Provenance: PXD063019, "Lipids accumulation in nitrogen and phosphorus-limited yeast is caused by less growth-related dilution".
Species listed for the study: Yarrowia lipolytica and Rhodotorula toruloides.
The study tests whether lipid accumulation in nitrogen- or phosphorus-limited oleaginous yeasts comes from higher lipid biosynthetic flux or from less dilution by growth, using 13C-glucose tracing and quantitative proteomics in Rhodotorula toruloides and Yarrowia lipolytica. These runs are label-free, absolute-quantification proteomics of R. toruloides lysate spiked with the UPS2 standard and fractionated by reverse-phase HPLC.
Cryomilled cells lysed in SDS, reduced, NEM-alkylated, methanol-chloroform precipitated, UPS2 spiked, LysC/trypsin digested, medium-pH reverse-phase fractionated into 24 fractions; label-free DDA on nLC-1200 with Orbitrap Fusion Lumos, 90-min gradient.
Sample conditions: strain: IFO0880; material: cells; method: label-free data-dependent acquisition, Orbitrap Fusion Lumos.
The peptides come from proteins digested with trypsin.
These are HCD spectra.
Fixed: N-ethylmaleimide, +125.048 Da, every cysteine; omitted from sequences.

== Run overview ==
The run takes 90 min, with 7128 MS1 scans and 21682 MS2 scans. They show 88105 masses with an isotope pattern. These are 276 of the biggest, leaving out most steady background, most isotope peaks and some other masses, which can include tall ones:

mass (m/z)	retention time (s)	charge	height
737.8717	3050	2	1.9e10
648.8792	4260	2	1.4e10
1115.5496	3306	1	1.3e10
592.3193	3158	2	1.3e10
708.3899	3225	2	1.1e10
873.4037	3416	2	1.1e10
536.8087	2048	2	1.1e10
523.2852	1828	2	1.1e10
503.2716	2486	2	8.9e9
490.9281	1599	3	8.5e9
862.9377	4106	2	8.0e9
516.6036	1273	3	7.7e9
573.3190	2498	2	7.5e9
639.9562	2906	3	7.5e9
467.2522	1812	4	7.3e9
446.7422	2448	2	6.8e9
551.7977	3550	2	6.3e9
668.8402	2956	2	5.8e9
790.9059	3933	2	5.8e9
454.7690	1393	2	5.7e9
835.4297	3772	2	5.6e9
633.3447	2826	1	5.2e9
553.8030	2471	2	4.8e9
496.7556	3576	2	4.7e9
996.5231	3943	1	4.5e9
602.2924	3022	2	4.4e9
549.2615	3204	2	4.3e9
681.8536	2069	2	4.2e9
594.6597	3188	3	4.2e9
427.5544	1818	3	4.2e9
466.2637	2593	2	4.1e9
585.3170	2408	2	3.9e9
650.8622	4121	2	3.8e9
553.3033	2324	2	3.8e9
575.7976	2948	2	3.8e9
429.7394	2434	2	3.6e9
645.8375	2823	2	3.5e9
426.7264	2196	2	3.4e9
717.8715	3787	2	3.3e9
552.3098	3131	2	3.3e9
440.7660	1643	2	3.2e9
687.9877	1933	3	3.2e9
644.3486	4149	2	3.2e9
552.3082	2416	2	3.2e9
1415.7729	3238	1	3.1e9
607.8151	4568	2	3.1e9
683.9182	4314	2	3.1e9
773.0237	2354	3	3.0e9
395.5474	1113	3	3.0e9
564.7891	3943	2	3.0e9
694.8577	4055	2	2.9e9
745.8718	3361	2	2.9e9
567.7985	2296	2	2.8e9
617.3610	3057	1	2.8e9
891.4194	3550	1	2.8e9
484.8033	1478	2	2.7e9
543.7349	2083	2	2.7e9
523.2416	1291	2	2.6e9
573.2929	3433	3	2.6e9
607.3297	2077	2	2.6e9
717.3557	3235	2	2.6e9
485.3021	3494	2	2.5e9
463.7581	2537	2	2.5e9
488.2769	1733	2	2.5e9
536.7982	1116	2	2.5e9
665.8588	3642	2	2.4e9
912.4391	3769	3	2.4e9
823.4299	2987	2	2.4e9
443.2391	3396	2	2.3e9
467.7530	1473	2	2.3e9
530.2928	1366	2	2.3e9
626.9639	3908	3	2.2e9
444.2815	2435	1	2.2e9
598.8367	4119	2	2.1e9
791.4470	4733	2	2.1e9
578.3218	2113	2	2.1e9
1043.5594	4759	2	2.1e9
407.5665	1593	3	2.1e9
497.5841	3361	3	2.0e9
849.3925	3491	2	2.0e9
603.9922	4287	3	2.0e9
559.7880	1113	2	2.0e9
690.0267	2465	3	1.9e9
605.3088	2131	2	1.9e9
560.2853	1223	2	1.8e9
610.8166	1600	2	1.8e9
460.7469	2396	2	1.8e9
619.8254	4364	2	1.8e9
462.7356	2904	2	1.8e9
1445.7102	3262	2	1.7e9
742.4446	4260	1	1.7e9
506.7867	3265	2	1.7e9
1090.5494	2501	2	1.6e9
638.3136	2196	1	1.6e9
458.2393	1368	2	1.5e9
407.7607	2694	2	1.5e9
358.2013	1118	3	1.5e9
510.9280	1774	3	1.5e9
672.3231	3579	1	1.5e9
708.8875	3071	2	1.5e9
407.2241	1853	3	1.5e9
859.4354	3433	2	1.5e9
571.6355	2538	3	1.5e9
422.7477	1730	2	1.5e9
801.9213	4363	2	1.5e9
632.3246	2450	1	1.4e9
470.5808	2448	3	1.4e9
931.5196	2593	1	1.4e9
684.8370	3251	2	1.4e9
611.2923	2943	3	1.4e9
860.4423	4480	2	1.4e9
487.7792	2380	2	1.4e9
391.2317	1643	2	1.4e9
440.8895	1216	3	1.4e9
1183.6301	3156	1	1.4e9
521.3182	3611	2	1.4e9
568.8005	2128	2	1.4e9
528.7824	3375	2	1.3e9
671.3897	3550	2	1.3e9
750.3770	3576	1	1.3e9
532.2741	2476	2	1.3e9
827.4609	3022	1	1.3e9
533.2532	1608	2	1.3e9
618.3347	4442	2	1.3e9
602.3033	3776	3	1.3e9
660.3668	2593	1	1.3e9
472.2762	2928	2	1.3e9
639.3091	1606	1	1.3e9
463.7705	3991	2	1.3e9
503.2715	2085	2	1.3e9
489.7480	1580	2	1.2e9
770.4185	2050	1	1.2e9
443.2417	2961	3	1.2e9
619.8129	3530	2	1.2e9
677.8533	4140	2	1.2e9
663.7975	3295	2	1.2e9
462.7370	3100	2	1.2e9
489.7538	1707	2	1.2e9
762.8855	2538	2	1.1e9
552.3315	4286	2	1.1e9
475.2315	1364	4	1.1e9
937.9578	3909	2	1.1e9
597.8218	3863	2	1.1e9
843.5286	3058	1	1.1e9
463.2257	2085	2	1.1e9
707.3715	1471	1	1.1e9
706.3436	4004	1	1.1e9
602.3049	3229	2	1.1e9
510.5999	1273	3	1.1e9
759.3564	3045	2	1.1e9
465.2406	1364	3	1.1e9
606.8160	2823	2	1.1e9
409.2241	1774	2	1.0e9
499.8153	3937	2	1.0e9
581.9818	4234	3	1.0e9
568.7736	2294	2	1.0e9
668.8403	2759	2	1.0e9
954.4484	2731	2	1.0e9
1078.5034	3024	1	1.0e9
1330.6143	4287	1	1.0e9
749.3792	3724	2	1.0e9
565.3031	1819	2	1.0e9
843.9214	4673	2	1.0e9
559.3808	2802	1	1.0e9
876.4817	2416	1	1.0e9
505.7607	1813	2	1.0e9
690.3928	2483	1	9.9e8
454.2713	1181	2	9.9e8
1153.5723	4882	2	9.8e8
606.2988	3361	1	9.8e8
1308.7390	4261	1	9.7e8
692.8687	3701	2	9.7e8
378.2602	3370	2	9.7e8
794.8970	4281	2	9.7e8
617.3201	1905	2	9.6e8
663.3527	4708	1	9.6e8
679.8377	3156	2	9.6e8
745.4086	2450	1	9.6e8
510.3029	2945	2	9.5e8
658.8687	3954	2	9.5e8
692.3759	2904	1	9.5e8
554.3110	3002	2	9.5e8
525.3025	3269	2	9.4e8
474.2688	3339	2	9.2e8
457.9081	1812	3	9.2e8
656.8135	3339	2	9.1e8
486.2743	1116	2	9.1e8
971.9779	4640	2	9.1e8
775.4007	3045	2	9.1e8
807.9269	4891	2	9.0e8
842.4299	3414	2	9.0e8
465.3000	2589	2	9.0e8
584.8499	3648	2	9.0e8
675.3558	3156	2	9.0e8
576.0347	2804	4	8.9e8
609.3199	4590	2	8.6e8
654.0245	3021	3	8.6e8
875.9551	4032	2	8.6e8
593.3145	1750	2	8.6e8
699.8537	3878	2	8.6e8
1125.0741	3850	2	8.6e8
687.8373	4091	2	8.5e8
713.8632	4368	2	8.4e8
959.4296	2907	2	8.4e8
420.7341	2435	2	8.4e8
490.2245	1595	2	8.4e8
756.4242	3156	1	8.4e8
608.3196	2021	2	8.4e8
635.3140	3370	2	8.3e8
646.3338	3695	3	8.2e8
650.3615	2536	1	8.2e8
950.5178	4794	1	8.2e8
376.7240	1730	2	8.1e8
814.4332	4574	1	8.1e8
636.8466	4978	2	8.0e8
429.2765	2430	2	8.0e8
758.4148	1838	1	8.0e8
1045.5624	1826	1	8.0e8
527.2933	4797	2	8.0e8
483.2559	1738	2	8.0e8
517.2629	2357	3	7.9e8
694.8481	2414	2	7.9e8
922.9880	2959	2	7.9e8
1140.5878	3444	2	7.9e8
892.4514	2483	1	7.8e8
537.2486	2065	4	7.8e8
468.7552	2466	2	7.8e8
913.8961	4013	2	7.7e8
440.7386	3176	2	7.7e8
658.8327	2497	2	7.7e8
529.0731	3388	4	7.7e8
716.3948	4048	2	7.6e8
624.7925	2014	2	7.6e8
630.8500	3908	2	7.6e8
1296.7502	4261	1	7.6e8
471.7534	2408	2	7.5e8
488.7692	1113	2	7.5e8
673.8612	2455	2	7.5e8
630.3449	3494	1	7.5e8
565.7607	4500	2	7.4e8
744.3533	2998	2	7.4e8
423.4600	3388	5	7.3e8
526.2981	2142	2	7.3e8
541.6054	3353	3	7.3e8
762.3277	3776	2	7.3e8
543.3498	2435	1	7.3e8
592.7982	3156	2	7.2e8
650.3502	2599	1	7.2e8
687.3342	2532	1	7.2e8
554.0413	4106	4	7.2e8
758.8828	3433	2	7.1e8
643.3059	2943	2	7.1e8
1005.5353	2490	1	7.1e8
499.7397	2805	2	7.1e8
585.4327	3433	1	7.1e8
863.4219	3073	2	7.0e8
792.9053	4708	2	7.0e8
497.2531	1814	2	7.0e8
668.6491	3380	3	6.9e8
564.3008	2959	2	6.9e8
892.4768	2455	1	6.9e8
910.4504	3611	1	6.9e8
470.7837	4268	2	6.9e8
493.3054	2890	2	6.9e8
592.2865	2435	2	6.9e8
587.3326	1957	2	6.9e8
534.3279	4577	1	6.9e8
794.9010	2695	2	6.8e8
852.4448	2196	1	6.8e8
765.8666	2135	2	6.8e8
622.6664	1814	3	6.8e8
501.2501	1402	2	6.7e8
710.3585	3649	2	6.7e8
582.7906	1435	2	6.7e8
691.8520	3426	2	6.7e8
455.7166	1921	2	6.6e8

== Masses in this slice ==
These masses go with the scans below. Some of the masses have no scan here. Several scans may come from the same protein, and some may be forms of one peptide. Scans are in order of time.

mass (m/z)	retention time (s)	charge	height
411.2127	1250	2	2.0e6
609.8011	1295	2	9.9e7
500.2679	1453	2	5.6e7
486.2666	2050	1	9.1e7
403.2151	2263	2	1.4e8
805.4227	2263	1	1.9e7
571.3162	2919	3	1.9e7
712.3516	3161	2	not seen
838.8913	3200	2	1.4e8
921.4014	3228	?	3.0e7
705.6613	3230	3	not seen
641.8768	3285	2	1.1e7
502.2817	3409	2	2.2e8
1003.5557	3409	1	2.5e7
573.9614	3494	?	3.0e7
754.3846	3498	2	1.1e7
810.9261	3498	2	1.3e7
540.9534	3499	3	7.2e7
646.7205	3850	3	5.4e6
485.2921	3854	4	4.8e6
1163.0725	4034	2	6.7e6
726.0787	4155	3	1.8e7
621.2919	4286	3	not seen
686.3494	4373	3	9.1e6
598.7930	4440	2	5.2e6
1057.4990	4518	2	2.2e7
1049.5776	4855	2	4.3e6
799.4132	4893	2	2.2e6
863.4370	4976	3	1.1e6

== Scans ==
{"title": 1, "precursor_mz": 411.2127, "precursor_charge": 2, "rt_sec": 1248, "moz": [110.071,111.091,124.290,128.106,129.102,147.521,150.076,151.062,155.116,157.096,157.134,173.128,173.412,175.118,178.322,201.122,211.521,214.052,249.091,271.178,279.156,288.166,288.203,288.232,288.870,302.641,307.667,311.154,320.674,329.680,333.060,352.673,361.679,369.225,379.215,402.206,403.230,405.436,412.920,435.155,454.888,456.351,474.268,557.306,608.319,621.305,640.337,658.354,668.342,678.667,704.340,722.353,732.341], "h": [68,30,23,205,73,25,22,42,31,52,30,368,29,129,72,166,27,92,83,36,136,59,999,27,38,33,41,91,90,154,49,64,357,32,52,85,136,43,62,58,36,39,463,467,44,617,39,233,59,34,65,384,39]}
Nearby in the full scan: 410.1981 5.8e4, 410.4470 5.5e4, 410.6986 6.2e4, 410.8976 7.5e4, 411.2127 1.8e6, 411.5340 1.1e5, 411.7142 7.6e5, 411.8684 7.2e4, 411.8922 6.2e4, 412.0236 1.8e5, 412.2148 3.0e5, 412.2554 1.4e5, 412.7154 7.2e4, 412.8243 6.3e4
Peak labels:
175.118,y1+ +R
288.203,y2+ +L
403.230,y3+ +D
474.268,y4+ +A
621.305,y5+ +M[Oxidation]
311.154,y5++
722.353,y6+ +T
361.679,y6++
201.122,b2+ +VT
271.178,y2-NH3+
557.306,y5-CH4SO+
279.156,y5-CH4SO++
302.641,y5-NH3++
658.354,y6-CH4SO+
704.340,y6-H2O+
329.680,y6-CH4SO++
352.673,y6-H2O++
173.128,a2+
379.215,p-CH4SO++
402.206,p-H2O++
249.091,int(TM[Oxidation])
435.155,int(TM[Oxidation]AD)
Peptide call: VTM[Oxidation]ADLR (99%)

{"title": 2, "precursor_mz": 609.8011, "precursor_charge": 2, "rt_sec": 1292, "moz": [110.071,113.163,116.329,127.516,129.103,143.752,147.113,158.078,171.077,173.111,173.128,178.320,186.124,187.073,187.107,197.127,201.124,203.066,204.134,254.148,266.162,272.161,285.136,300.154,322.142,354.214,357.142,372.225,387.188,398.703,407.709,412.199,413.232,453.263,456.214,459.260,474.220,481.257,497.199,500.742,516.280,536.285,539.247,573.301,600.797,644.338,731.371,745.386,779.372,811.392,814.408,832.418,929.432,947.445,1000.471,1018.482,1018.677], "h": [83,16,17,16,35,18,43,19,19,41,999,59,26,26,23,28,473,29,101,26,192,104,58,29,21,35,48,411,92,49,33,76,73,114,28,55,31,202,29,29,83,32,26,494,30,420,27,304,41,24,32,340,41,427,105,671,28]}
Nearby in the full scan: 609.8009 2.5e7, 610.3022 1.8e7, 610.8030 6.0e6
Peak labels:
147.113,y1+ +K
204.134,y2+ +G
372.225,y4+ +PA
459.260,y5+ +S
516.280,y6+ +G
573.301,y7+ +G
644.338,y8+ +A
745.386,y9+ +T
832.418,y10+ +S
947.445,y11+ +D
1018.482,y12+ +A
201.124,b2+ +SL
272.161,b3+ +A
387.188,b4+ +D
474.220,b5+ +S
129.103,y1-H2O+
186.124,y2-H2O+
187.107,y2-NH3+
354.214,y4-H2O+
814.408,y10-H2O+
407.709,y10-H2O++
929.432,y11-H2O+
1000.471,y12-H2O+
500.742,y12-H2O++
254.148,b3-H2O+
456.214,b5-H2O+
173.128,a2+
600.797,p-H2O++
187.073,int(AD)
203.066,int(DS)
300.154,int(LAD)
Peptide call: SLADSTAGGSPAGK (99%)

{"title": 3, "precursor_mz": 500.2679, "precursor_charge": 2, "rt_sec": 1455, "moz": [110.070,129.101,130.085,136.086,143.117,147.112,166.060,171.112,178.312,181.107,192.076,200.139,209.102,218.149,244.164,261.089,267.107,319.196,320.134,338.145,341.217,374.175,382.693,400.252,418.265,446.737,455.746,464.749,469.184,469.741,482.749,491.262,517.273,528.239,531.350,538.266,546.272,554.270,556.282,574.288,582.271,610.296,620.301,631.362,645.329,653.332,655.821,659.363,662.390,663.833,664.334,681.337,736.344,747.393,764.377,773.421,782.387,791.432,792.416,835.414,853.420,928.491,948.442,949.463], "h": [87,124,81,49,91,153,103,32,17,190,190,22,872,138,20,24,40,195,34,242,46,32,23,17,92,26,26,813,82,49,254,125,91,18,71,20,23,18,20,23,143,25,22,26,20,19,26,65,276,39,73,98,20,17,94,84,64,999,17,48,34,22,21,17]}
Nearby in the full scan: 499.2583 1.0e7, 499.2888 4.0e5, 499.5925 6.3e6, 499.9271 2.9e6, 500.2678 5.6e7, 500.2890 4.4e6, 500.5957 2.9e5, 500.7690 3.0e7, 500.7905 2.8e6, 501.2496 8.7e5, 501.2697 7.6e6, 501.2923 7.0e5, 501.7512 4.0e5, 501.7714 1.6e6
Peak labels:
147.112,y1+ +K
218.149,y2+ +A
319.196,y3+ +T
418.265,y4+ +V
531.350,y5+ +L
662.390,y6+ +M
791.432,y7+ +E
928.491,y8+ +H
464.749,y8++
209.102,b2+ +AH
338.145,b3+ +E
469.184,b4+ +M
582.271,b5+ +L
681.337,b6+ +V
782.387,b7+ +T
853.420,b8+ +A
129.101,y1-H2O+
130.085,y1-NH3+
200.139,y2-H2O+
400.252,y4-H2O+
773.421,y7-H2O+
455.746,y8-H2O++
320.134,b3-H2O+
764.377,b7-H2O+
382.693,b7-H2O++
835.414,b8-H2O+
181.107,a2+
554.270,a5+
491.262,p-H2O++
261.089,int(EM)
267.107,int(HE)
374.175,int(EML)
110.070,imm H
Peptide call: AHEMLVTAK (99%)

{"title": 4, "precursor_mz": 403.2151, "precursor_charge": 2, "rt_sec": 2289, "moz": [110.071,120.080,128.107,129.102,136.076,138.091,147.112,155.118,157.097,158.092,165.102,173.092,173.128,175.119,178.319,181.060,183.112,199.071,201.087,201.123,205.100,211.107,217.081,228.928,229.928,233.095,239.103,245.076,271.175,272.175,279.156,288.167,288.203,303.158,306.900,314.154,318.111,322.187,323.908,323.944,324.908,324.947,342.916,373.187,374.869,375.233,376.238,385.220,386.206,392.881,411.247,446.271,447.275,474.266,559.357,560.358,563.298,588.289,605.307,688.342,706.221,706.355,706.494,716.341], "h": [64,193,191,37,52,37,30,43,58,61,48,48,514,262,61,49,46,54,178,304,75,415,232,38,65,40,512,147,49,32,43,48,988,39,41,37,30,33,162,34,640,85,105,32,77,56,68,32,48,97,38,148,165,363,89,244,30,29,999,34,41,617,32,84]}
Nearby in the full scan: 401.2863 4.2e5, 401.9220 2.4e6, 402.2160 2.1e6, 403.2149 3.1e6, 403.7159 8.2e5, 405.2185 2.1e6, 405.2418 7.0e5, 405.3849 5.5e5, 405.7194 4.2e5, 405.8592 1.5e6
Relative to scan 1, the neutral mass is about 16.00 Da lighter. Recurring here: that scan's b2+, y1+, y2+ and y4+. Shifted by that mass, divided by the ion's charge: scan 1's y5+ to 605.307, y5++ to 303.158, y6+ to 706.355.
Peak labels:
175.119,y1+ +R
288.203,y2+ +L
474.266,y4+ +AD
605.307,y5+ +M
303.158,y5++
706.355,y6+ +T
201.123,b2+ +VT
158.092,y1-NH3+
271.175,y2-NH3+
385.220,y3-H2O+
386.206,y3-NH3+
688.342,y6-H2O+
183.112,b2-H2O+
314.154,b3-H2O+
173.128,a2+
205.100,int(TM-CO)
233.095,int(TM)
318.111,int(MAD)
Peptide call: VTMADLR (95%)

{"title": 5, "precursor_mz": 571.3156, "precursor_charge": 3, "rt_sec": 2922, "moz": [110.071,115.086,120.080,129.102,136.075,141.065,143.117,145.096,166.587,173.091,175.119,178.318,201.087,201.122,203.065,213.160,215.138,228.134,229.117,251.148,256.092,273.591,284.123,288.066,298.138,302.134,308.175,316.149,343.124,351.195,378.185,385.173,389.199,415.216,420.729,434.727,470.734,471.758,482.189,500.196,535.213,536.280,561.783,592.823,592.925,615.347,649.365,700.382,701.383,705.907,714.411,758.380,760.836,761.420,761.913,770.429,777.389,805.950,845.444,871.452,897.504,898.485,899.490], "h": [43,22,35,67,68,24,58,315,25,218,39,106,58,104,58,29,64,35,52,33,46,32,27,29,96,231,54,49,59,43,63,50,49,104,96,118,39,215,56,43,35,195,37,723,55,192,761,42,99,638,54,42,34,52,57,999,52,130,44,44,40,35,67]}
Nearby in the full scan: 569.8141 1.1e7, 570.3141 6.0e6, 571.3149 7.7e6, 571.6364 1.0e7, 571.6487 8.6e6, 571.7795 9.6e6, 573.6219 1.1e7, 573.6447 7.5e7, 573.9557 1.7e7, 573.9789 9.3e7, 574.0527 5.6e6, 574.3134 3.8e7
Peak labels:
175.119,y1+ +R
471.758,y8++
536.280,y9++ +E
592.823,y10++ +L
649.365,y11++ +I
705.907,y12++ +L
805.950,y14++ +AE
173.091,b2+ +TA
302.134,b3+ +E
415.216,b4+ +L
770.429,b7+ +ILE
761.420,y13-H2O++
761.913,y13-NH3++
284.123,b3-H2O+
145.096,a2+
201.087,int(AE)
Peptide call: TAELILEPQRETGVR (99%)

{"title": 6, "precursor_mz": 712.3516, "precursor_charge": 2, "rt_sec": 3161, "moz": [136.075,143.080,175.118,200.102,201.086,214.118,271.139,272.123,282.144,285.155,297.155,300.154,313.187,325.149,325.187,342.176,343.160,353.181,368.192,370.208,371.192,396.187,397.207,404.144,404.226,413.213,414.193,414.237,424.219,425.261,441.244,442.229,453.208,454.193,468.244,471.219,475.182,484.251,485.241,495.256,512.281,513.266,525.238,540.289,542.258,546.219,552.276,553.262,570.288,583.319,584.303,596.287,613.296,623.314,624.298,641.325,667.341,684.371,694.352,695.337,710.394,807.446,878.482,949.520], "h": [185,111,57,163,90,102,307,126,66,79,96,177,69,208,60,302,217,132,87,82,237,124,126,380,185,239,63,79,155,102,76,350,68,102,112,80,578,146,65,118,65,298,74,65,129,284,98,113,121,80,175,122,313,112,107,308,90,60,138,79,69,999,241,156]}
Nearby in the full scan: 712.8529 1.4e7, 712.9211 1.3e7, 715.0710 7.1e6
Peak labels:
175.118,y1+ +R
425.261,y3+ +LH
540.289,y4+ +D
710.394,y6+ +GI
807.446,y7+ +P
404.226,y7++
878.482,y8+ +A
949.520,y9+ +A
404.144,b3+ +[Gln->pyro-Glu]-QEY
475.182,b4+ +A
546.219,b5+ +A
214.118,int(AAA)
297.155,int(AAPG)
136.075,imm Y
Peptide call: [Gln->pyro-Glu]-QEYAAAPGIDLHR (99%)

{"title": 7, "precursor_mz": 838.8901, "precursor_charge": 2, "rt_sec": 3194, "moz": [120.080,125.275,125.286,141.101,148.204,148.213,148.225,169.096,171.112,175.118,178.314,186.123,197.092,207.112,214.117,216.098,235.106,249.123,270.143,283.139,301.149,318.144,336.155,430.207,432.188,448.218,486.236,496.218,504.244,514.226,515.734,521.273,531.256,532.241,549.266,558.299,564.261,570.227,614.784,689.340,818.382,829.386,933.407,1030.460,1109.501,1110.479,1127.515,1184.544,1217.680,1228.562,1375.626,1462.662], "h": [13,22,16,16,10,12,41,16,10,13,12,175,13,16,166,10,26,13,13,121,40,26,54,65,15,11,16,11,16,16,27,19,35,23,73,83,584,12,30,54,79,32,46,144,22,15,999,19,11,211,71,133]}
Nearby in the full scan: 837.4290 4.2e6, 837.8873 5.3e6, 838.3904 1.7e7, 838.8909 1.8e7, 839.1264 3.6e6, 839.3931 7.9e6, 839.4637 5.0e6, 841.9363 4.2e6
Peak labels:
175.118,y1+ +R
558.299,y5+
689.340,y6+ +M
818.382,y7+ +E
933.407,y8+ +D
1030.460,y9+ +P
515.734,y9++
1127.515,y10+ +P
564.261,y10++
1228.562,y11+ +T
614.784,y11++
1375.626,y12+ +F
1462.662,y13+ +S
214.117,b2+ +NV
301.149,b3+ +S
448.218,b4+ +F
549.266,b5+ +T
1109.501,y10-H2O+
1110.479,y10-NH3+
197.092,b2-NH3+
283.139,b3-H2O+
430.207,b4-H2O+
531.256,b5-H2O+
532.241,b5-NH3+
186.123,a2+
521.273,a5+
829.386,p-H2O++
207.112,int(SF-CO)
216.098,int(SQ)
235.106,int(SF)
249.123,int(FT)
318.144,int(SFT-H2O)
336.155,int(SFT)
120.080,imm F
Peptide call: NVSFTPPDEMPSQAR picked at isotope +1 (99%)

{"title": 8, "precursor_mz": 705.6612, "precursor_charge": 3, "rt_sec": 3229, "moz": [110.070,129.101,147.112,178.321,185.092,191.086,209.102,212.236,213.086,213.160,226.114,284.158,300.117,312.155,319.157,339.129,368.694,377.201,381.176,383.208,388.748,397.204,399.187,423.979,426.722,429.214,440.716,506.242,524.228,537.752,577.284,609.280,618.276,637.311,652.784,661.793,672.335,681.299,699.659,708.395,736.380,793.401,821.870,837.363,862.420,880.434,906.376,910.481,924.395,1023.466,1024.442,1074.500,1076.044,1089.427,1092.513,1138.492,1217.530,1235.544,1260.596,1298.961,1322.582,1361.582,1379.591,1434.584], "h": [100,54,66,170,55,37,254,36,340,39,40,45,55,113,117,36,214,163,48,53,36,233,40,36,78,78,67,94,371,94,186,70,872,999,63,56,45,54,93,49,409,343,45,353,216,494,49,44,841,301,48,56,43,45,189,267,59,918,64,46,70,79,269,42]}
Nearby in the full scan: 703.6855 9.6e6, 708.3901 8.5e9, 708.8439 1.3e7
Peak labels:
147.112,y1+ +K
377.201,y3+ +TE
506.242,y4+ +E
577.284,y5+ +A
837.363,y7+ +ME
924.395,y8+ +S
1023.466,y9+ +V
1138.492,y10+ +D
1235.544,y11+ +P
618.276,y11++
1322.582,y12+ +S
661.793,y12++
1379.591,y13+ +G
209.102,b2+ +HA
524.228,b5+ +PSM
637.311,b6+ +L
319.157,b6++
736.380,b7+ +V
368.694,b7++
793.401,b8+ +G
397.204,b8++
880.434,b9+ +S
440.716,b9++
1092.513,b11+ +PD
129.101,y1-H2O+
906.376,y8-H2O+
1217.530,y11-H2O+
652.784,y12-H2O++
1361.582,y13-H2O+
681.299,y13-H2O++
862.420,b9-H2O+
1074.500,b11-H2O+
537.752,b11-H2O++
1260.596,b13-H2O+
699.659,p-H2O+++
185.092,int(PS)
213.086,int(PD)
213.160,int(LV)
300.117,int(SPD)
312.155,int(PDV)
399.187,int(SPDV)
429.214,int(PSML)
110.070,imm H
Peptide call: HAPSMLVGSPDVSMEAETEK (99%)

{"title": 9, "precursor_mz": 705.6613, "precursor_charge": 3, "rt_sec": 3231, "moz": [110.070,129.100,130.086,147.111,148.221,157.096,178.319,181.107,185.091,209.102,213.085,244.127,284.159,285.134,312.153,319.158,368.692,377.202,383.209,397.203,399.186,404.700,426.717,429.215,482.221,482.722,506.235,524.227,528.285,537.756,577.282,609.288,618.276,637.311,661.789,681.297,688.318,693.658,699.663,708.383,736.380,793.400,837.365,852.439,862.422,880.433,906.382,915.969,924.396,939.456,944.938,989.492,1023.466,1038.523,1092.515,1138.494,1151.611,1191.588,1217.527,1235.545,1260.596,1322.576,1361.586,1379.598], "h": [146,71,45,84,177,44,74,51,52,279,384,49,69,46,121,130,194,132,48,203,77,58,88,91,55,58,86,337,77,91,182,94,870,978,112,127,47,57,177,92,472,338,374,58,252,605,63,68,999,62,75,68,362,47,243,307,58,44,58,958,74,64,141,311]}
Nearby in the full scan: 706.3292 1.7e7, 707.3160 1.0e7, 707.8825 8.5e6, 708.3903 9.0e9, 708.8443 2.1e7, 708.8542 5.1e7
The same precursor as scan 8 and at about the same time. Shared peaks include scan 8's y8+, y9+, y10+, y11+, y11++, y12+, y12++ and y13+.
Peak labels:
147.111,y1+ +K
377.202,y3+ +TE
577.282,y5+ +AE
837.365,y7+ +ME
924.396,y8+ +S
1023.466,y9+ +V
1138.494,y10+ +D
1235.545,y11+ +P
618.276,y11++
1322.576,y12+ +S
661.789,y12++
1379.598,y13+ +G
209.102,b2+ +HA
524.227,b5+ +PSM
637.311,b6+ +L
319.158,b6++
736.380,b7+ +V
368.692,b7++
793.400,b8+ +G
397.203,b8++
880.433,b9+ +S
1092.515,b11+ +PD
1191.588,b12+ +V
129.100,y1-H2O+
130.086,y1-NH3+
688.318,y6-H2O+
906.382,y8-H2O+
1217.527,y11-H2O+
1361.586,y13-H2O+
681.297,y13-H2O++
944.938,y18-H2O++
862.422,b9-H2O+
537.756,b11-H2O++
1260.596,b13-H2O+
181.107,a2+
708.383,a7+
852.439,a9+
699.663,p-H2O+++
157.096,int(VG)
185.091,int(PS)
213.085,int(PD)
244.127,int(VGS)
312.153,int(PDV)
399.186,int(SPDV)
429.215,int(PSML)
528.285,int(PSMLV)
110.070,imm H
Peptide call: HAPSMLVGSPDVSMEAETEK (99%)

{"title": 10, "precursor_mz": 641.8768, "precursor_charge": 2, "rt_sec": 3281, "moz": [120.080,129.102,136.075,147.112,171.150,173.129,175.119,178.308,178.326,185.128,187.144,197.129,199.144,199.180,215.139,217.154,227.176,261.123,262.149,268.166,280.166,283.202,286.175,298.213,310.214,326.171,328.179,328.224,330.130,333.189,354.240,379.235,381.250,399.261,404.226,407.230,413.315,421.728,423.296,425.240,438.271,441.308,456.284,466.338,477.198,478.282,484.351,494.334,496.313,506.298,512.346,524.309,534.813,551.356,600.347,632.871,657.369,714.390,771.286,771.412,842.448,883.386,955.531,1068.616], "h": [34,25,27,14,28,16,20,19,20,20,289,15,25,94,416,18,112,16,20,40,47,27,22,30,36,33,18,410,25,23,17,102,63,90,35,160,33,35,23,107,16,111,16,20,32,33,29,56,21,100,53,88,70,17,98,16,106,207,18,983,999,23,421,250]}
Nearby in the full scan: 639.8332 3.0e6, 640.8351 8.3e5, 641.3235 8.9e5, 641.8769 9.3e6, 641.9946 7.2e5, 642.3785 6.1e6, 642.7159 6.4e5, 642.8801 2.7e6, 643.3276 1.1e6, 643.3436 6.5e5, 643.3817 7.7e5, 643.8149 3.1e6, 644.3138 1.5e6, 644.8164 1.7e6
Peak labels:
175.119,y1+ +R
262.149,y2+ +S
333.189,y3+ +A
404.226,y4+ +A
600.347,y6+ +PV
657.369,y7+ +G
714.390,y8+ +G
771.412,y9+ +G
842.448,y10+ +A
421.728,y10++
955.531,y11+ +L
1068.616,y12+ +L
534.813,y12++
215.139,b2+ +TI
328.224,b3+ +L
441.308,b4+ +L
512.346,b5+ +A
197.129,b2-H2O+
310.214,b3-H2O+
423.296,b4-H2O+
494.334,b5-H2O+
551.356,b6-H2O+
187.144,a2+
413.315,a4+
484.351,a5+
632.871,p-H2O++
185.128,int(LA)
199.180,int(IL-CO)
227.176,int(IL)
268.166,int(PVA)
298.213,int(LLA)
Peptide call: TILLAGGGPVAASR (99%)

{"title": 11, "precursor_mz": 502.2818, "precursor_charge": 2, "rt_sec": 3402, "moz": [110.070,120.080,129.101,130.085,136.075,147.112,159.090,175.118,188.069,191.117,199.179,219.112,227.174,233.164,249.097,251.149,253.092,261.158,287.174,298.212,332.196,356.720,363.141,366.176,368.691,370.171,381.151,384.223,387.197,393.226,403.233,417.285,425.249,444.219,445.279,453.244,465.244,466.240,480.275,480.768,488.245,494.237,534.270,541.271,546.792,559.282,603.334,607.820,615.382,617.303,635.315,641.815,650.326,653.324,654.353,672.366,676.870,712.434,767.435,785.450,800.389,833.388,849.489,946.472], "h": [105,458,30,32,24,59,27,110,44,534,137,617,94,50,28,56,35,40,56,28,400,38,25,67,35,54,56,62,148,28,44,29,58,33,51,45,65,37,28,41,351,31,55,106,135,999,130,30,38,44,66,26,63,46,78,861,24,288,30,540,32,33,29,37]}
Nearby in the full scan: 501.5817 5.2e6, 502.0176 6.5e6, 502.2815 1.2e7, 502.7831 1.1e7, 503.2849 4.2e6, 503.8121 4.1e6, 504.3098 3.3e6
Peak labels:
175.118,y1+ +R
387.197,y3+ +PD
488.245,y4+ +T
559.282,y5+ +A
672.366,y6+ +L
785.450,y7+ +L
393.226,y7++
219.112,b2+ +AF
332.196,b3+ +L
445.279,b4+ +L
370.171,y3-NH3+
541.271,y5-H2O+
654.353,y6-H2O+
767.435,y7-H2O+
384.223,y7-H2O++
191.117,a2+
417.285,a4+
199.179,int(LL-CO)
227.174,int(LL)
233.164,int(FL-CO)
261.158,int(FL)
298.212,int(LLA)
120.080,imm F
Peptide call: AFLLATPDR (99%)

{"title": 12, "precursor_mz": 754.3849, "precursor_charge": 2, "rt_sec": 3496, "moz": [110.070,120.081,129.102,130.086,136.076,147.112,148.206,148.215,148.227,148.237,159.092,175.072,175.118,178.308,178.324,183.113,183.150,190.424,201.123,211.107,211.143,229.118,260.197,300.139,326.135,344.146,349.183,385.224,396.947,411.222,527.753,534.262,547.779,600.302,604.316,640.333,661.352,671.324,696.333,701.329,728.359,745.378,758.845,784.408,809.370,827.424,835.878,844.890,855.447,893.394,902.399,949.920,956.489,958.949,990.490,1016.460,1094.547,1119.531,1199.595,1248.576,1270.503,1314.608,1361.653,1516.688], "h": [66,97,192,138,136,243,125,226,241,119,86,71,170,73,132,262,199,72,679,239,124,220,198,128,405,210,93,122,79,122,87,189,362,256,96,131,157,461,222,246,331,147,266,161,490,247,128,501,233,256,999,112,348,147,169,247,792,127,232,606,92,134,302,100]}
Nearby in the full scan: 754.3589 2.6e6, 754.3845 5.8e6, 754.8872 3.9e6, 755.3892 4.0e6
Peak labels:
147.112,y1+ +K
260.197,y2+ +L
640.333,y10++
229.118,b2+ +LD
385.224,b3+ +R
728.359,b6+ +EVD
827.424,b7+ +V
990.490,b8+ +Y
1119.531,b9+ +E
1248.576,b10+ +E
1361.653,b11+ +L
129.102,y1-H2O+
130.086,y1-NH3+
211.107,b2-H2O+
201.123,a2+
745.378,p-H2O++
326.135,int(EVD-H2O)
344.146,int(EVD)
136.076,imm Y
Peptide call: LDREVDVYEELK (99%)

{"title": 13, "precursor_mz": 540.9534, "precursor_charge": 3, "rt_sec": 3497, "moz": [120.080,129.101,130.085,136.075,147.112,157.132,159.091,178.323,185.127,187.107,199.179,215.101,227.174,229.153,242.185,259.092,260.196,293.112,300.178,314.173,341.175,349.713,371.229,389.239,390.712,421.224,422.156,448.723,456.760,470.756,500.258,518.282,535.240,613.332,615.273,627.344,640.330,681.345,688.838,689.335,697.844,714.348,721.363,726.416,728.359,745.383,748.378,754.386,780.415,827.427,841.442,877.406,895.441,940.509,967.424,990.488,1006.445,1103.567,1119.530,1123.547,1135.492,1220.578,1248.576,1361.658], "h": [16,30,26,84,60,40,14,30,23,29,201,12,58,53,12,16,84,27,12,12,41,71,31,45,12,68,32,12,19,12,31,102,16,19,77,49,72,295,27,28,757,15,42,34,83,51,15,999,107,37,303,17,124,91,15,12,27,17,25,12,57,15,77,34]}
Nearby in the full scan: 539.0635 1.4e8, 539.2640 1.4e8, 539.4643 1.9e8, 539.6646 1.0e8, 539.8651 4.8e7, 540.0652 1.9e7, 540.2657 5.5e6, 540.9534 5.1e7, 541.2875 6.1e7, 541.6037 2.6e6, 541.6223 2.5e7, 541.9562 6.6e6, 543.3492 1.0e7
Compared with scan 12, the neutral mass is about 113.08 Da heavier. The two peak together, so the shorter may have broken off the longer in the ion source. Shared peaks include scan 12's y1+, y2+ and y10++. Moved by the same mass: that scan's b6+ to 841.442 (b7+ here), b7+ to 940.509 (b8+ here), b8+ to 1103.567 (b9+ here), b10+ to 1361.658 (b11+ here).
Peak labels:
147.112,y1+ +K
260.196,y2+ +L
389.239,y3+ +E
518.282,y4+ +E
681.345,y5+ +Y
341.175,y5++
780.415,y6+ +V
390.712,y6++
895.441,y7+ +D
1123.547,y9+ +EV
640.330,y10++ +R
697.844,y11++ +D
754.386,y12++ +L
227.174,b2+ +IL
627.344,b5+ +DRE
314.173,b5++
726.416,b6+ +V
841.442,b7+ +D
421.224,b7++
940.509,b8+ +V
470.756,b8++
1103.567,b9+ +Y
1361.658,b11+ +EE
129.101,y1-H2O+
130.085,y1-NH3+
242.185,y2-H2O+
371.229,y3-H2O+
688.838,y11-H2O++
689.335,y11-NH3++
745.383,y12-H2O++
199.179,a2+
187.107,int(VD-CO)
215.101,int(VD)
259.092,int(EE)
293.112,int(YE)
422.156,int(YEE)
535.240,int(YEEL)
136.075,imm Y
Peptide call: ILDREVDVYEELK (99%)

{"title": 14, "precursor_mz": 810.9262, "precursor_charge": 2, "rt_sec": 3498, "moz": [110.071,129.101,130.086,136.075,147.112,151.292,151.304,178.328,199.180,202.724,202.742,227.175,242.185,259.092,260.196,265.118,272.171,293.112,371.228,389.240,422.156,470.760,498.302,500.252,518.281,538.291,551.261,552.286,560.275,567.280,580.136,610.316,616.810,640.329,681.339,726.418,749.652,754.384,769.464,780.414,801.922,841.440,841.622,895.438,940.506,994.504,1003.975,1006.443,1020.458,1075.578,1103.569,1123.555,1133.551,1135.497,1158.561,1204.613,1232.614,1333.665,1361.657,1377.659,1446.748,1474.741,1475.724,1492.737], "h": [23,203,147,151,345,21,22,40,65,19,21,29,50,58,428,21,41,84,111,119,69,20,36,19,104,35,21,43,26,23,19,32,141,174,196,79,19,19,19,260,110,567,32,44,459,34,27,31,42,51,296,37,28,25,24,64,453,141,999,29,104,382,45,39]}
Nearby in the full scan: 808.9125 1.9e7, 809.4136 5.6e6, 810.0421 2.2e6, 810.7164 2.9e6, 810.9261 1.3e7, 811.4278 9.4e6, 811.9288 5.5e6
Same neutral mass as scan 13, at another charge and at about the same time. Shared peaks include scan 13's y3+, y4+, y5+, y6+, y7+, y9+, y10++ and y12++.
Peak labels:
147.112,y1+ +K
260.196,y2+ +L
389.240,y3+ +E
518.281,y4+ +E
681.339,y5+ +Y
780.414,y6+ +V
895.438,y7+ +D
994.504,y8+ +V
1123.555,y9+ +E
640.329,y10++ +R
754.384,y12++ +LD
227.175,b2+ +IL
498.302,b4+ +DR
726.418,b6+ +EV
841.440,b7+ +D
940.506,b8+ +V
470.760,b8++
1103.569,b9+ +Y
552.286,b9++
1232.614,b10+ +E
616.810,b10++
1361.657,b11+ +E
1474.741,b12+ +L
129.101,y1-H2O+
130.086,y1-NH3+
242.185,y2-H2O+
371.228,y3-H2O+
1377.659,y11-NH3+
610.316,b5-NH3+
199.180,a2+
1075.578,a9+
1204.613,a10+
1333.665,a11+
1446.748,a12+
801.922,p-H2O++
259.092,int(EE)
265.118,int(YE-CO)
293.112,int(YE)
422.156,int(YEE)
136.075,imm Y
Peptide call: ILDREVDVYEELK (99%)

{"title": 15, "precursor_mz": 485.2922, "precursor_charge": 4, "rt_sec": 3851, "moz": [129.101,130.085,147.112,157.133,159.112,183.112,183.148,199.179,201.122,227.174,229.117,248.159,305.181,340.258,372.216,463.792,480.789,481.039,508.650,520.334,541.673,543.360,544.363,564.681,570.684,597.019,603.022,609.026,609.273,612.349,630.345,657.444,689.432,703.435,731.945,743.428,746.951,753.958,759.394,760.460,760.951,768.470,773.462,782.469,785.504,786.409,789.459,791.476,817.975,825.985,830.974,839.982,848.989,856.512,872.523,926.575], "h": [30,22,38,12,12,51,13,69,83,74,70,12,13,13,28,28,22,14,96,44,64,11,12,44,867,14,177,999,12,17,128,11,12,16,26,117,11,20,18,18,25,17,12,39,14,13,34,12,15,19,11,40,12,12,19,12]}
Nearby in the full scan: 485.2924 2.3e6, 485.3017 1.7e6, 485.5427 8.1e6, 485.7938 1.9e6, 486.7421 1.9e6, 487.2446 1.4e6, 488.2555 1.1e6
Peak labels:
147.112,y1+ +K
248.159,y2+ +T
305.181,y3+ +G
926.575,y9+
463.792,y9++
520.334,y10++ +L
508.650,y14+++
541.673,y15+++ +V
570.684,y16+++ +S
609.026,y17+++ +D
229.117,b2+ +LD
786.409,b7+
129.101,y1-H2O+
130.085,y1-NH3+
753.958,y14-NH3++
201.122,a2+
480.789,p-H2O++++
481.039,p-NH3++++
199.179,int(IL-CO)
227.174,int(IL)
Peptide call: LDSVSRQILGLRVPVGTK (99%)

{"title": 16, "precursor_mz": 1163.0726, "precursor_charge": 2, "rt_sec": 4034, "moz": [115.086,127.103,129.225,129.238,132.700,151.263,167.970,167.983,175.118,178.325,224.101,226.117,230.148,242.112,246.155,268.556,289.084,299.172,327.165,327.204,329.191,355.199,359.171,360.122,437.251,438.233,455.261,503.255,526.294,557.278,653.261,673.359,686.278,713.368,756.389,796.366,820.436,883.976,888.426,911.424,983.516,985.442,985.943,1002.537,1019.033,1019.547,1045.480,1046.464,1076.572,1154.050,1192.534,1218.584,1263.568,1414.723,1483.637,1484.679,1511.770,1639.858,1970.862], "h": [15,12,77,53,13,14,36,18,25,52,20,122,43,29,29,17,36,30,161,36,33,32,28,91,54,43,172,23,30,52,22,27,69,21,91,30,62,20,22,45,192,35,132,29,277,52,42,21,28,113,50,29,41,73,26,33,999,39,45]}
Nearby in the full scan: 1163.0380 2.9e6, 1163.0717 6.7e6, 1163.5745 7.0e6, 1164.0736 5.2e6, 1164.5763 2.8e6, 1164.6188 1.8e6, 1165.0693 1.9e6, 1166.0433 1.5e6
Peak labels:
175.118,y1+ +R
246.155,y2+ +A
503.255,y4+ +QE
673.359,y6+ +AV
1002.537,y9+ +VTE
1218.584,y11+ +SE
1414.723,y13+ +PV
1511.770,y14+ +P
756.389,y14++
1639.858,y15+ +K
820.436,y15++
983.516,y18++ +PQT
1019.033,y19++ +A
289.084,b2+ +[Acetyl]-MD
360.122,b3+ +A
686.278,b6+ +PQT
911.424,b8+ +KP
557.278,y10-H2O++
796.366,b7-H2O+
1154.050,p-H2O++
226.117,int(PQ)
230.148,int(TK)
299.172,int(AVQ)
327.165,int(PQT)
327.204,int(TKP)
455.261,int(PQTK)
Peptide call: [Acetyl]-MDAPQTKPPVSEVTEAVQEAR (99%)

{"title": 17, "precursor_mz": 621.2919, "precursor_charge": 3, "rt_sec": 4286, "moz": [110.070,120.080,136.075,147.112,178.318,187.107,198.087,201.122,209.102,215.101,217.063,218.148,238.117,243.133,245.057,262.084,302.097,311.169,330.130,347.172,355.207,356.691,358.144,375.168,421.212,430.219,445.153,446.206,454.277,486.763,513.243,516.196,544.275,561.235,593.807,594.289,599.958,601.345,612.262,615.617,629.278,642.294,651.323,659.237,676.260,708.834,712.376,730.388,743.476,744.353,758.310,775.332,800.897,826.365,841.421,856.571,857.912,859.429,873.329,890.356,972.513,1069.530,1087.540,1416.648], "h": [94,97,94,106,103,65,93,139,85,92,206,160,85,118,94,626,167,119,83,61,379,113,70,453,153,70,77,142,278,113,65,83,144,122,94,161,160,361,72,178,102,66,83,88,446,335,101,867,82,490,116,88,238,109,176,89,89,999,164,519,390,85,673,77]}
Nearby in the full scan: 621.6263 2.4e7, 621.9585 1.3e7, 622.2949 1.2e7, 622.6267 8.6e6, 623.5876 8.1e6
Peak labels:
147.112,y1+ +K
218.148,y2+ +A
355.207,y3+ +H
454.277,y4+ +V
601.345,y5+ +F
730.388,y6+ +E
859.429,y7+ +E
430.219,y7++
972.513,y8+ +L
486.763,y8++
1087.540,y9+ +D
544.275,y9++
593.807,y10++ +V
651.323,y11++ +D
1416.648,y12+ +D
708.834,y12++
744.353,y13++ +A
800.897,y14++ +L
857.912,y15++ +N
262.084,b2+ +M[Oxidation]N
375.168,b3+ +L
446.206,b4+ +A
561.235,b5+ +D
676.260,b6+ +D
775.332,b7+ +V
890.356,b8+ +D
201.122,y2-NH3+
712.376,y6-H2O+
356.691,y6-H2O++
841.421,y7-H2O+
421.212,y7-H2O++
1069.530,y9-H2O+
198.087,b2-CH4SO+
245.057,b2-NH3+
311.169,b3-CH4SO+
358.144,b3-NH3+
612.262,b6-CH4SO+
659.237,b6-NH3+
758.310,b7-NH3+
873.329,b8-NH3+
347.172,a3+
599.958,p-CH4SO+++
615.617,p-NH3+++
187.107,int(DV-CO)
209.102,int(HA)
215.101,int(DV)
243.133,int(LE)
302.097,int(ADD)
330.130,int(DDV)
445.153,int(DDVD)
513.243,int(EFVH)
110.070,imm H
120.080,imm F
Peptide call: M[Oxidation]NLADDVDLEEFVHAK (99%)

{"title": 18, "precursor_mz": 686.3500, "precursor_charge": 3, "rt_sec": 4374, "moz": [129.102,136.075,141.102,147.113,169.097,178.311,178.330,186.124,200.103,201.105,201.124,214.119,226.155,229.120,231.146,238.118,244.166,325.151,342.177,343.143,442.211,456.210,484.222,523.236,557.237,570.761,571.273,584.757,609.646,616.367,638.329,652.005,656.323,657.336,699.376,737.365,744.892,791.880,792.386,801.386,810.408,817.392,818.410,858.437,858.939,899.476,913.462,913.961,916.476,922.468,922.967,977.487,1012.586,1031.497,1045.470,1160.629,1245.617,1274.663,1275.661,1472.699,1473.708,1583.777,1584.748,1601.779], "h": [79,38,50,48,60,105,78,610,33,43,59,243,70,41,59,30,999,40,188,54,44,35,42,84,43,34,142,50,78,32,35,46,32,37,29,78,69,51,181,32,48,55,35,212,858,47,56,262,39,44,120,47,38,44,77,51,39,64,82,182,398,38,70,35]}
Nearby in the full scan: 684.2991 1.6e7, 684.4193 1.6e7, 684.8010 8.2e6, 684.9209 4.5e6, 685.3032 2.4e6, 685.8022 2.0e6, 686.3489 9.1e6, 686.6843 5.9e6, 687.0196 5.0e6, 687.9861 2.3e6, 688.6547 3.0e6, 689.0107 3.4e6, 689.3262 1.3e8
Peak labels:
147.113,y1+ +K
244.166,y2+ +P
571.273,y5+ +PDD
899.476,y8+ +SLK
1274.663,y11+ +DFL
858.437,y15++
922.468,y16++ +Q
214.119,b2+ +NV
342.177,b3+ +Q
1045.470,b9+
129.102,y1-H2O+
226.155,y2-H2O+
456.210,y4-H2O+
1601.779,y14-NH3+
913.462,y16-H2O++
913.961,y16-NH3++
325.151,b3-NH3+
186.124,a2+
201.124,int(LS)
343.143,int(PMN)
442.211,int(PMNV)
557.237,int(PMNVD)
1275.661,y11+ iso1
Peptide call: NVQPMNVDFLSLKPDDPK (99%)

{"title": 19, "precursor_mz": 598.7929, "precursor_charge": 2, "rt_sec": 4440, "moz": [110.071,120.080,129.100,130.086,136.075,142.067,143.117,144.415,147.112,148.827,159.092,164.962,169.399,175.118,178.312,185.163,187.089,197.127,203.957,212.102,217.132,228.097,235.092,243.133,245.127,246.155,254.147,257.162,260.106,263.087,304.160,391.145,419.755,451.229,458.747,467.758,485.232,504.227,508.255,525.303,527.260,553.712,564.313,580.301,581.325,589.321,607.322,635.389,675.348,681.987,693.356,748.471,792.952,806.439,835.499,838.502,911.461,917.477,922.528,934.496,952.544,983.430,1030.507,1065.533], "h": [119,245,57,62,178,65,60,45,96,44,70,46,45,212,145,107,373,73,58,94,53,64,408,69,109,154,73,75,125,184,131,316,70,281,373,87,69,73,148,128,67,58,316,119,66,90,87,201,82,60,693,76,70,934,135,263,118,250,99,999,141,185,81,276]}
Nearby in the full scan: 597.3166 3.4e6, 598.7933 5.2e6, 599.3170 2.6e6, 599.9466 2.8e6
Peak labels:
175.118,y1+ +R
304.160,y2+ +E
451.229,y3+ +F
564.313,y4+ +L
693.356,y5+ +E
806.439,y6+ +L
934.496,y7+ +Q
467.758,y7++
1065.533,y8+ +M
263.087,b2+ +MM
391.145,b3+ +Q
504.227,b4+ +L
675.348,y5-H2O+
917.477,y7-NH3+
458.747,y7-H2O++
235.092,a2+
243.133,int(LE)
260.106,int(MQ)
120.080,imm F
Peptide call: MMQLELFER (99%)

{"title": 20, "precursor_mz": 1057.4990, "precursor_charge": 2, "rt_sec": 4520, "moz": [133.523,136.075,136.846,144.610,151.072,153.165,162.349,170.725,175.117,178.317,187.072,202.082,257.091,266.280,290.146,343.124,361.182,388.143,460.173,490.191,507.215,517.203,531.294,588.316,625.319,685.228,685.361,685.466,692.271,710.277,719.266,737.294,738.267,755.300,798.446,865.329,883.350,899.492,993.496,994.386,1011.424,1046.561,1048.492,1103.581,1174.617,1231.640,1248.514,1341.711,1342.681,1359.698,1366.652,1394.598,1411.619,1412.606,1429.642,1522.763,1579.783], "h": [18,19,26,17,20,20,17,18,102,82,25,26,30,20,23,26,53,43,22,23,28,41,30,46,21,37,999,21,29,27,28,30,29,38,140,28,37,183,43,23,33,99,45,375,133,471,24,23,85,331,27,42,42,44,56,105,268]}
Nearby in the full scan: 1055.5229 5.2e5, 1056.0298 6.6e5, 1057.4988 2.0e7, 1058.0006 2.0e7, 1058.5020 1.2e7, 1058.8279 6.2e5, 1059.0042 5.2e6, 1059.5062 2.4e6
Peak labels:
175.117,y1+ +R
290.146,y2+ +D
361.182,y3+ +A
531.294,y5+ +GL
588.316,y6+ +G
685.361,y7+ +P
798.446,y8+ +L
899.492,y9+ +T
1046.561,y10+ +F
1103.581,y11+ +G
1174.617,y12+ +A
1231.640,y13+ +G
1359.698,y14+ +Q
1522.763,y15+ +Y
1579.783,y16+ +G
187.072,b2+ +GE
388.143,b4+ +NS
755.300,b7+ +FGY
883.350,b8+ +Q
1011.424,b10+ +GA
1429.642,b14+
1342.681,y14-NH3+
517.203,b5-H2O+
737.294,b7-H2O+
738.267,b7-NH3+
994.386,b10-NH3+
1411.619,b14-H2O+
1412.606,b14-NH3+
1048.492,p-H2O++
202.082,int(NS)
136.075,imm Y
Peptide call: GENSFGYQGAGFTLPGGLADR (99%)

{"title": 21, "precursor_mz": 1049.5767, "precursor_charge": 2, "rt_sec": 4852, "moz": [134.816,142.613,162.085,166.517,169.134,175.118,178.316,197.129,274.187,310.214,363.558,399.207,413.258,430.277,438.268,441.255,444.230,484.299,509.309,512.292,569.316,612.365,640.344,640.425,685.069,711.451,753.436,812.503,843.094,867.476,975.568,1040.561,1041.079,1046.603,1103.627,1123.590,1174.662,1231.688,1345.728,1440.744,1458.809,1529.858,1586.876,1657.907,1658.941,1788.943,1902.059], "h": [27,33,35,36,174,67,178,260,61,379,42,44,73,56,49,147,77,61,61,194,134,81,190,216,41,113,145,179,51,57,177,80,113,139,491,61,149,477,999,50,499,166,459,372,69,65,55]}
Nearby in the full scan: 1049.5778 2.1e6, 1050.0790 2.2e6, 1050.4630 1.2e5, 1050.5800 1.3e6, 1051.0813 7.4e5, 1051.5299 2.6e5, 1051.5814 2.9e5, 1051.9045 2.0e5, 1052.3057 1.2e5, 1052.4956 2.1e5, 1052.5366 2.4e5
Peak labels:
175.118,y1+ +R
274.187,y2+ +V
430.277,y4+ +GV
640.425,y6+ +PL
711.451,y7+ +A
812.503,y8+ +T
975.568,y9+ +Y
1046.603,y10+ +A
1103.627,y11+ +G
1174.662,y12+ +A
1231.688,y13+ +G
1345.728,y14+ +N
1458.809,y15+ +I
1529.858,y16+ +A
1586.876,y17+ +G
1657.907,y18+ +A
1788.943,y19+ +M
1902.059,y20+ +L
197.129,b2+ +PV
310.214,b3+ +L
441.255,b4+ +M
512.292,b5+ +A
569.316,b6+ +G
640.344,b7+ +A
753.436,b8+ +I
867.476,b9+ +N
1123.590,b13+
413.258,y4-NH3+
1440.744,b16-H2O+
169.134,a2+
484.299,a5+
1040.561,p-H2O++
1041.079,p-NH3++
Peptide call: PVLMAGAINGAGAYTAPLGVVR (99%)

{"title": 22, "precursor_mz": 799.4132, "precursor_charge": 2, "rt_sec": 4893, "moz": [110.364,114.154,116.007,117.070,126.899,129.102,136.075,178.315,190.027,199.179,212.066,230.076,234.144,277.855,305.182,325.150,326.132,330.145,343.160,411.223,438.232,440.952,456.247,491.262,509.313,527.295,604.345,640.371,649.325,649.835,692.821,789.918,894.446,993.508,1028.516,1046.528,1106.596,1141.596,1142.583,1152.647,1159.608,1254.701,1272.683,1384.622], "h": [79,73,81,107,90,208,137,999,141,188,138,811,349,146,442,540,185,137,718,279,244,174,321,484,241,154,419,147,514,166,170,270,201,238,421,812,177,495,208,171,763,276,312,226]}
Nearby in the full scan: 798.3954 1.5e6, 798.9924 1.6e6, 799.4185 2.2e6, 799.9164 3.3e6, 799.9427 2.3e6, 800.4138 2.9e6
Peak labels: none
Peptide call: no confident match

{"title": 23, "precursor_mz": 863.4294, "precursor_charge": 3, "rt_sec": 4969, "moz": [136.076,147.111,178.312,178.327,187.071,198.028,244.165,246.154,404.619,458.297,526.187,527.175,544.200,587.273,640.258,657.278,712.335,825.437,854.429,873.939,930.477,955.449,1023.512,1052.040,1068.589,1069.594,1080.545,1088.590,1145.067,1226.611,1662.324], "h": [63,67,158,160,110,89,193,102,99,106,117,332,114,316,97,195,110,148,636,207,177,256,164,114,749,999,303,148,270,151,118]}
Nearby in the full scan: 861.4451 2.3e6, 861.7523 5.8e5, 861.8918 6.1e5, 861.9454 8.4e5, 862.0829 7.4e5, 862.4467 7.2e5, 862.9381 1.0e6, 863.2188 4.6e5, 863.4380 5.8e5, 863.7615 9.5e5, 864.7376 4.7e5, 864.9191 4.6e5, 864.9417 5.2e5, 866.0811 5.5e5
Peak labels:
246.154,y2+ +AR
587.273,y5+ +PED
955.449,y9+
1226.611,y12+ +GIT
873.939,y17++
930.477,y18++ +I
1023.512,y19++ +W
1052.040,y20++ +G
1080.545,y21++ +G
1145.067,y22++ +E
187.071,b2+ +EG
Peptide call: EGIEGGWIVNLGHGITPGVDPEDAR (90%)

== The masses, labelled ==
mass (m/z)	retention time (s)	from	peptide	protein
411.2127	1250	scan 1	VTM[Oxidation]ADLR	26S proteasome regulatory subunit 4 homolog (A0A2S9ZWU1)
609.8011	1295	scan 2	SLADSTAGGSPAGK	BY PROTMAP: gi|647397055|emb|CDR39823.1| RHTO0S04e10198g1_1 [Rhodosporidium toruloides] (A0A0K3C7T5)
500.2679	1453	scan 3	AHEMLVTAK	BY PROTMAP: gi|647397055|emb|CDR39823.1| RHTO0S04e10198g1_1 [Rhodosporidium toruloides] (A0A0K3C7T5)
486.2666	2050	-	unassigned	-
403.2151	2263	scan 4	VTMADLR	26S proteasome regulatory subunit 4 homolog (A0A2S9ZWU1)
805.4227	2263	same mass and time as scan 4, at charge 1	VTMADLR	26S proteasome regulatory subunit 4 homolog (A0A2S9ZWU1)
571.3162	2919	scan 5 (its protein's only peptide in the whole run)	TAELILEPQRETGVR	BY PROTMAP: gi|647398886|emb|CDR43153.1| RHTO0S07e08900g1_1 [Rhodosporidium toruloides] (A0A0K3CGG3) (rests on one peptide)
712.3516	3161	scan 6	[Gln->pyro-Glu]-QEYAAAPGIDLHR	protein-tyrosine-phosphatase (A0A0K3CGE1)
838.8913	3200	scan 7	NVSFTPPDEMPSQAR picked at isotope +1	BY PROTMAP: gi|647397055|emb|CDR39823.1| RHTO0S04e10198g1_1 [Rhodosporidium toruloides] (A0A0K3C7T5)
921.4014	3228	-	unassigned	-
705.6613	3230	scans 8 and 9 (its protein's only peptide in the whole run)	HAPSMLVGSPDVSMEAETEK	Uncharacterized protein (A0A0K3CFQ8) (rests on one peptide)
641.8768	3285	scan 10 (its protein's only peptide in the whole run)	TILLAGGGPVAASR	precorrin-2 dehydrogenase (A0A061BGL0) (rests on one peptide)
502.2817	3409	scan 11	AFLLATPDR	Protein HGH1 homolog (A0A0K3CE18)
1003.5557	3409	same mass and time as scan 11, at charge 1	AFLLATPDR	Protein HGH1 homolog (A0A0K3CE18)
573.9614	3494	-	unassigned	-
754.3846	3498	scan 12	LDREVDVYEELK	Uroporphyrinogen decarboxylase (A0A0K3CIC7)
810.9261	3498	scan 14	ILDREVDVYEELK	Uroporphyrinogen decarboxylase (A0A0K3CIC7)
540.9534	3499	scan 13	ILDREVDVYEELK	Uroporphyrinogen decarboxylase (A0A0K3CIC7)
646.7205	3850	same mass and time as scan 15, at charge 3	LDSVSRQILGLRVPVGTK	Protein HGH1 homolog (A0A0K3CE18)
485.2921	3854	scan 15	LDSVSRQILGLRVPVGTK	Protein HGH1 homolog (A0A0K3CE18)
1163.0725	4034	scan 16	[Acetyl]-MDAPQTKPPVSEVTEAVQEAR	BY PROTMAP: gi|647397055|emb|CDR39823.1| RHTO0S04e10198g1_1 [Rhodosporidium toruloides] (A0A0K3C7T5)
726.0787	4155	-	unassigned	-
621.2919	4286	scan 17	M[Oxidation]NLADDVDLEEFVHAK	26S proteasome regulatory subunit 4 homolog (A0A2S9ZWU1)
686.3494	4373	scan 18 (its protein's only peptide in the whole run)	NVQPMNVDFLSLKPDDPK	Putative nucleus protein (A0A0K3CMQ2) (rests on one peptide)
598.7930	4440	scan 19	MMQLELFER	protein-tyrosine-phosphatase (A0A0K3CGE1)
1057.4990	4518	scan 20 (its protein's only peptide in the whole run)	GENSFGYQGAGFTLPGGLADR	Uncharacterized protein (A0A511K7U8) (rests on one peptide)
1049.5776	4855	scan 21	PVLMAGAINGAGAYTAPLGVVR	BY PROTMAP: gi|647397055|emb|CDR39823.1| RHTO0S04e10198g1_1 [Rhodosporidium toruloides] (A0A0K3C7T5)
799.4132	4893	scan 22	unassigned	-
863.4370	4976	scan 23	EGIEGGWIVNLGHGITPGVDPEDAR	Uroporphyrinogen decarboxylase (A0A0K3CIC7)

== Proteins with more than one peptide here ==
- Scans 1, 4 and 17: 2 peptides of 26S proteasome regulatory subunit 4 homolog (AAT19DRAFT_11458, A0A2S9ZWU1). These scans cover residues 351-366 and 393-399 of its 535 residues.
- Scans 2, 3, 7, 16 and 21: 5 peptides of BY PROTMAP: gi|647397055|emb|CDR39823.1| RHTO0S04e10198g1_1 [Rhodosporidium toruloides] (FGENESH: predicted gene_1.416, A0A0K3C7T5). These scans cover residues 1-21, 665-673, 733-754, 892-906 and 1517-1530 of its 1553 residues.
- Scans 6 and 19: 2 peptides of protein-tyrosine-phosphatase (FGENESH: predicted gene_6.378, A0A0K3CGE1). These scans cover residues 40-52 and 132-140 of its 533 residues.
- Scans 11 and 15: 2 peptides of Protein HGH1 homolog (FGENESH: predicted gene_2.451, A0A0K3CE18). These scans cover residues 120-137 and 197-205 of its 447 residues.
- Scans 12, 13, 14 and 23: 3 peptides of Uroporphyrinogen decarboxylase (FGENESH: predicted gene_5.377, A0A0K3CIC7). These scans cover residues 144-156 and 363-387 of its 410 residues.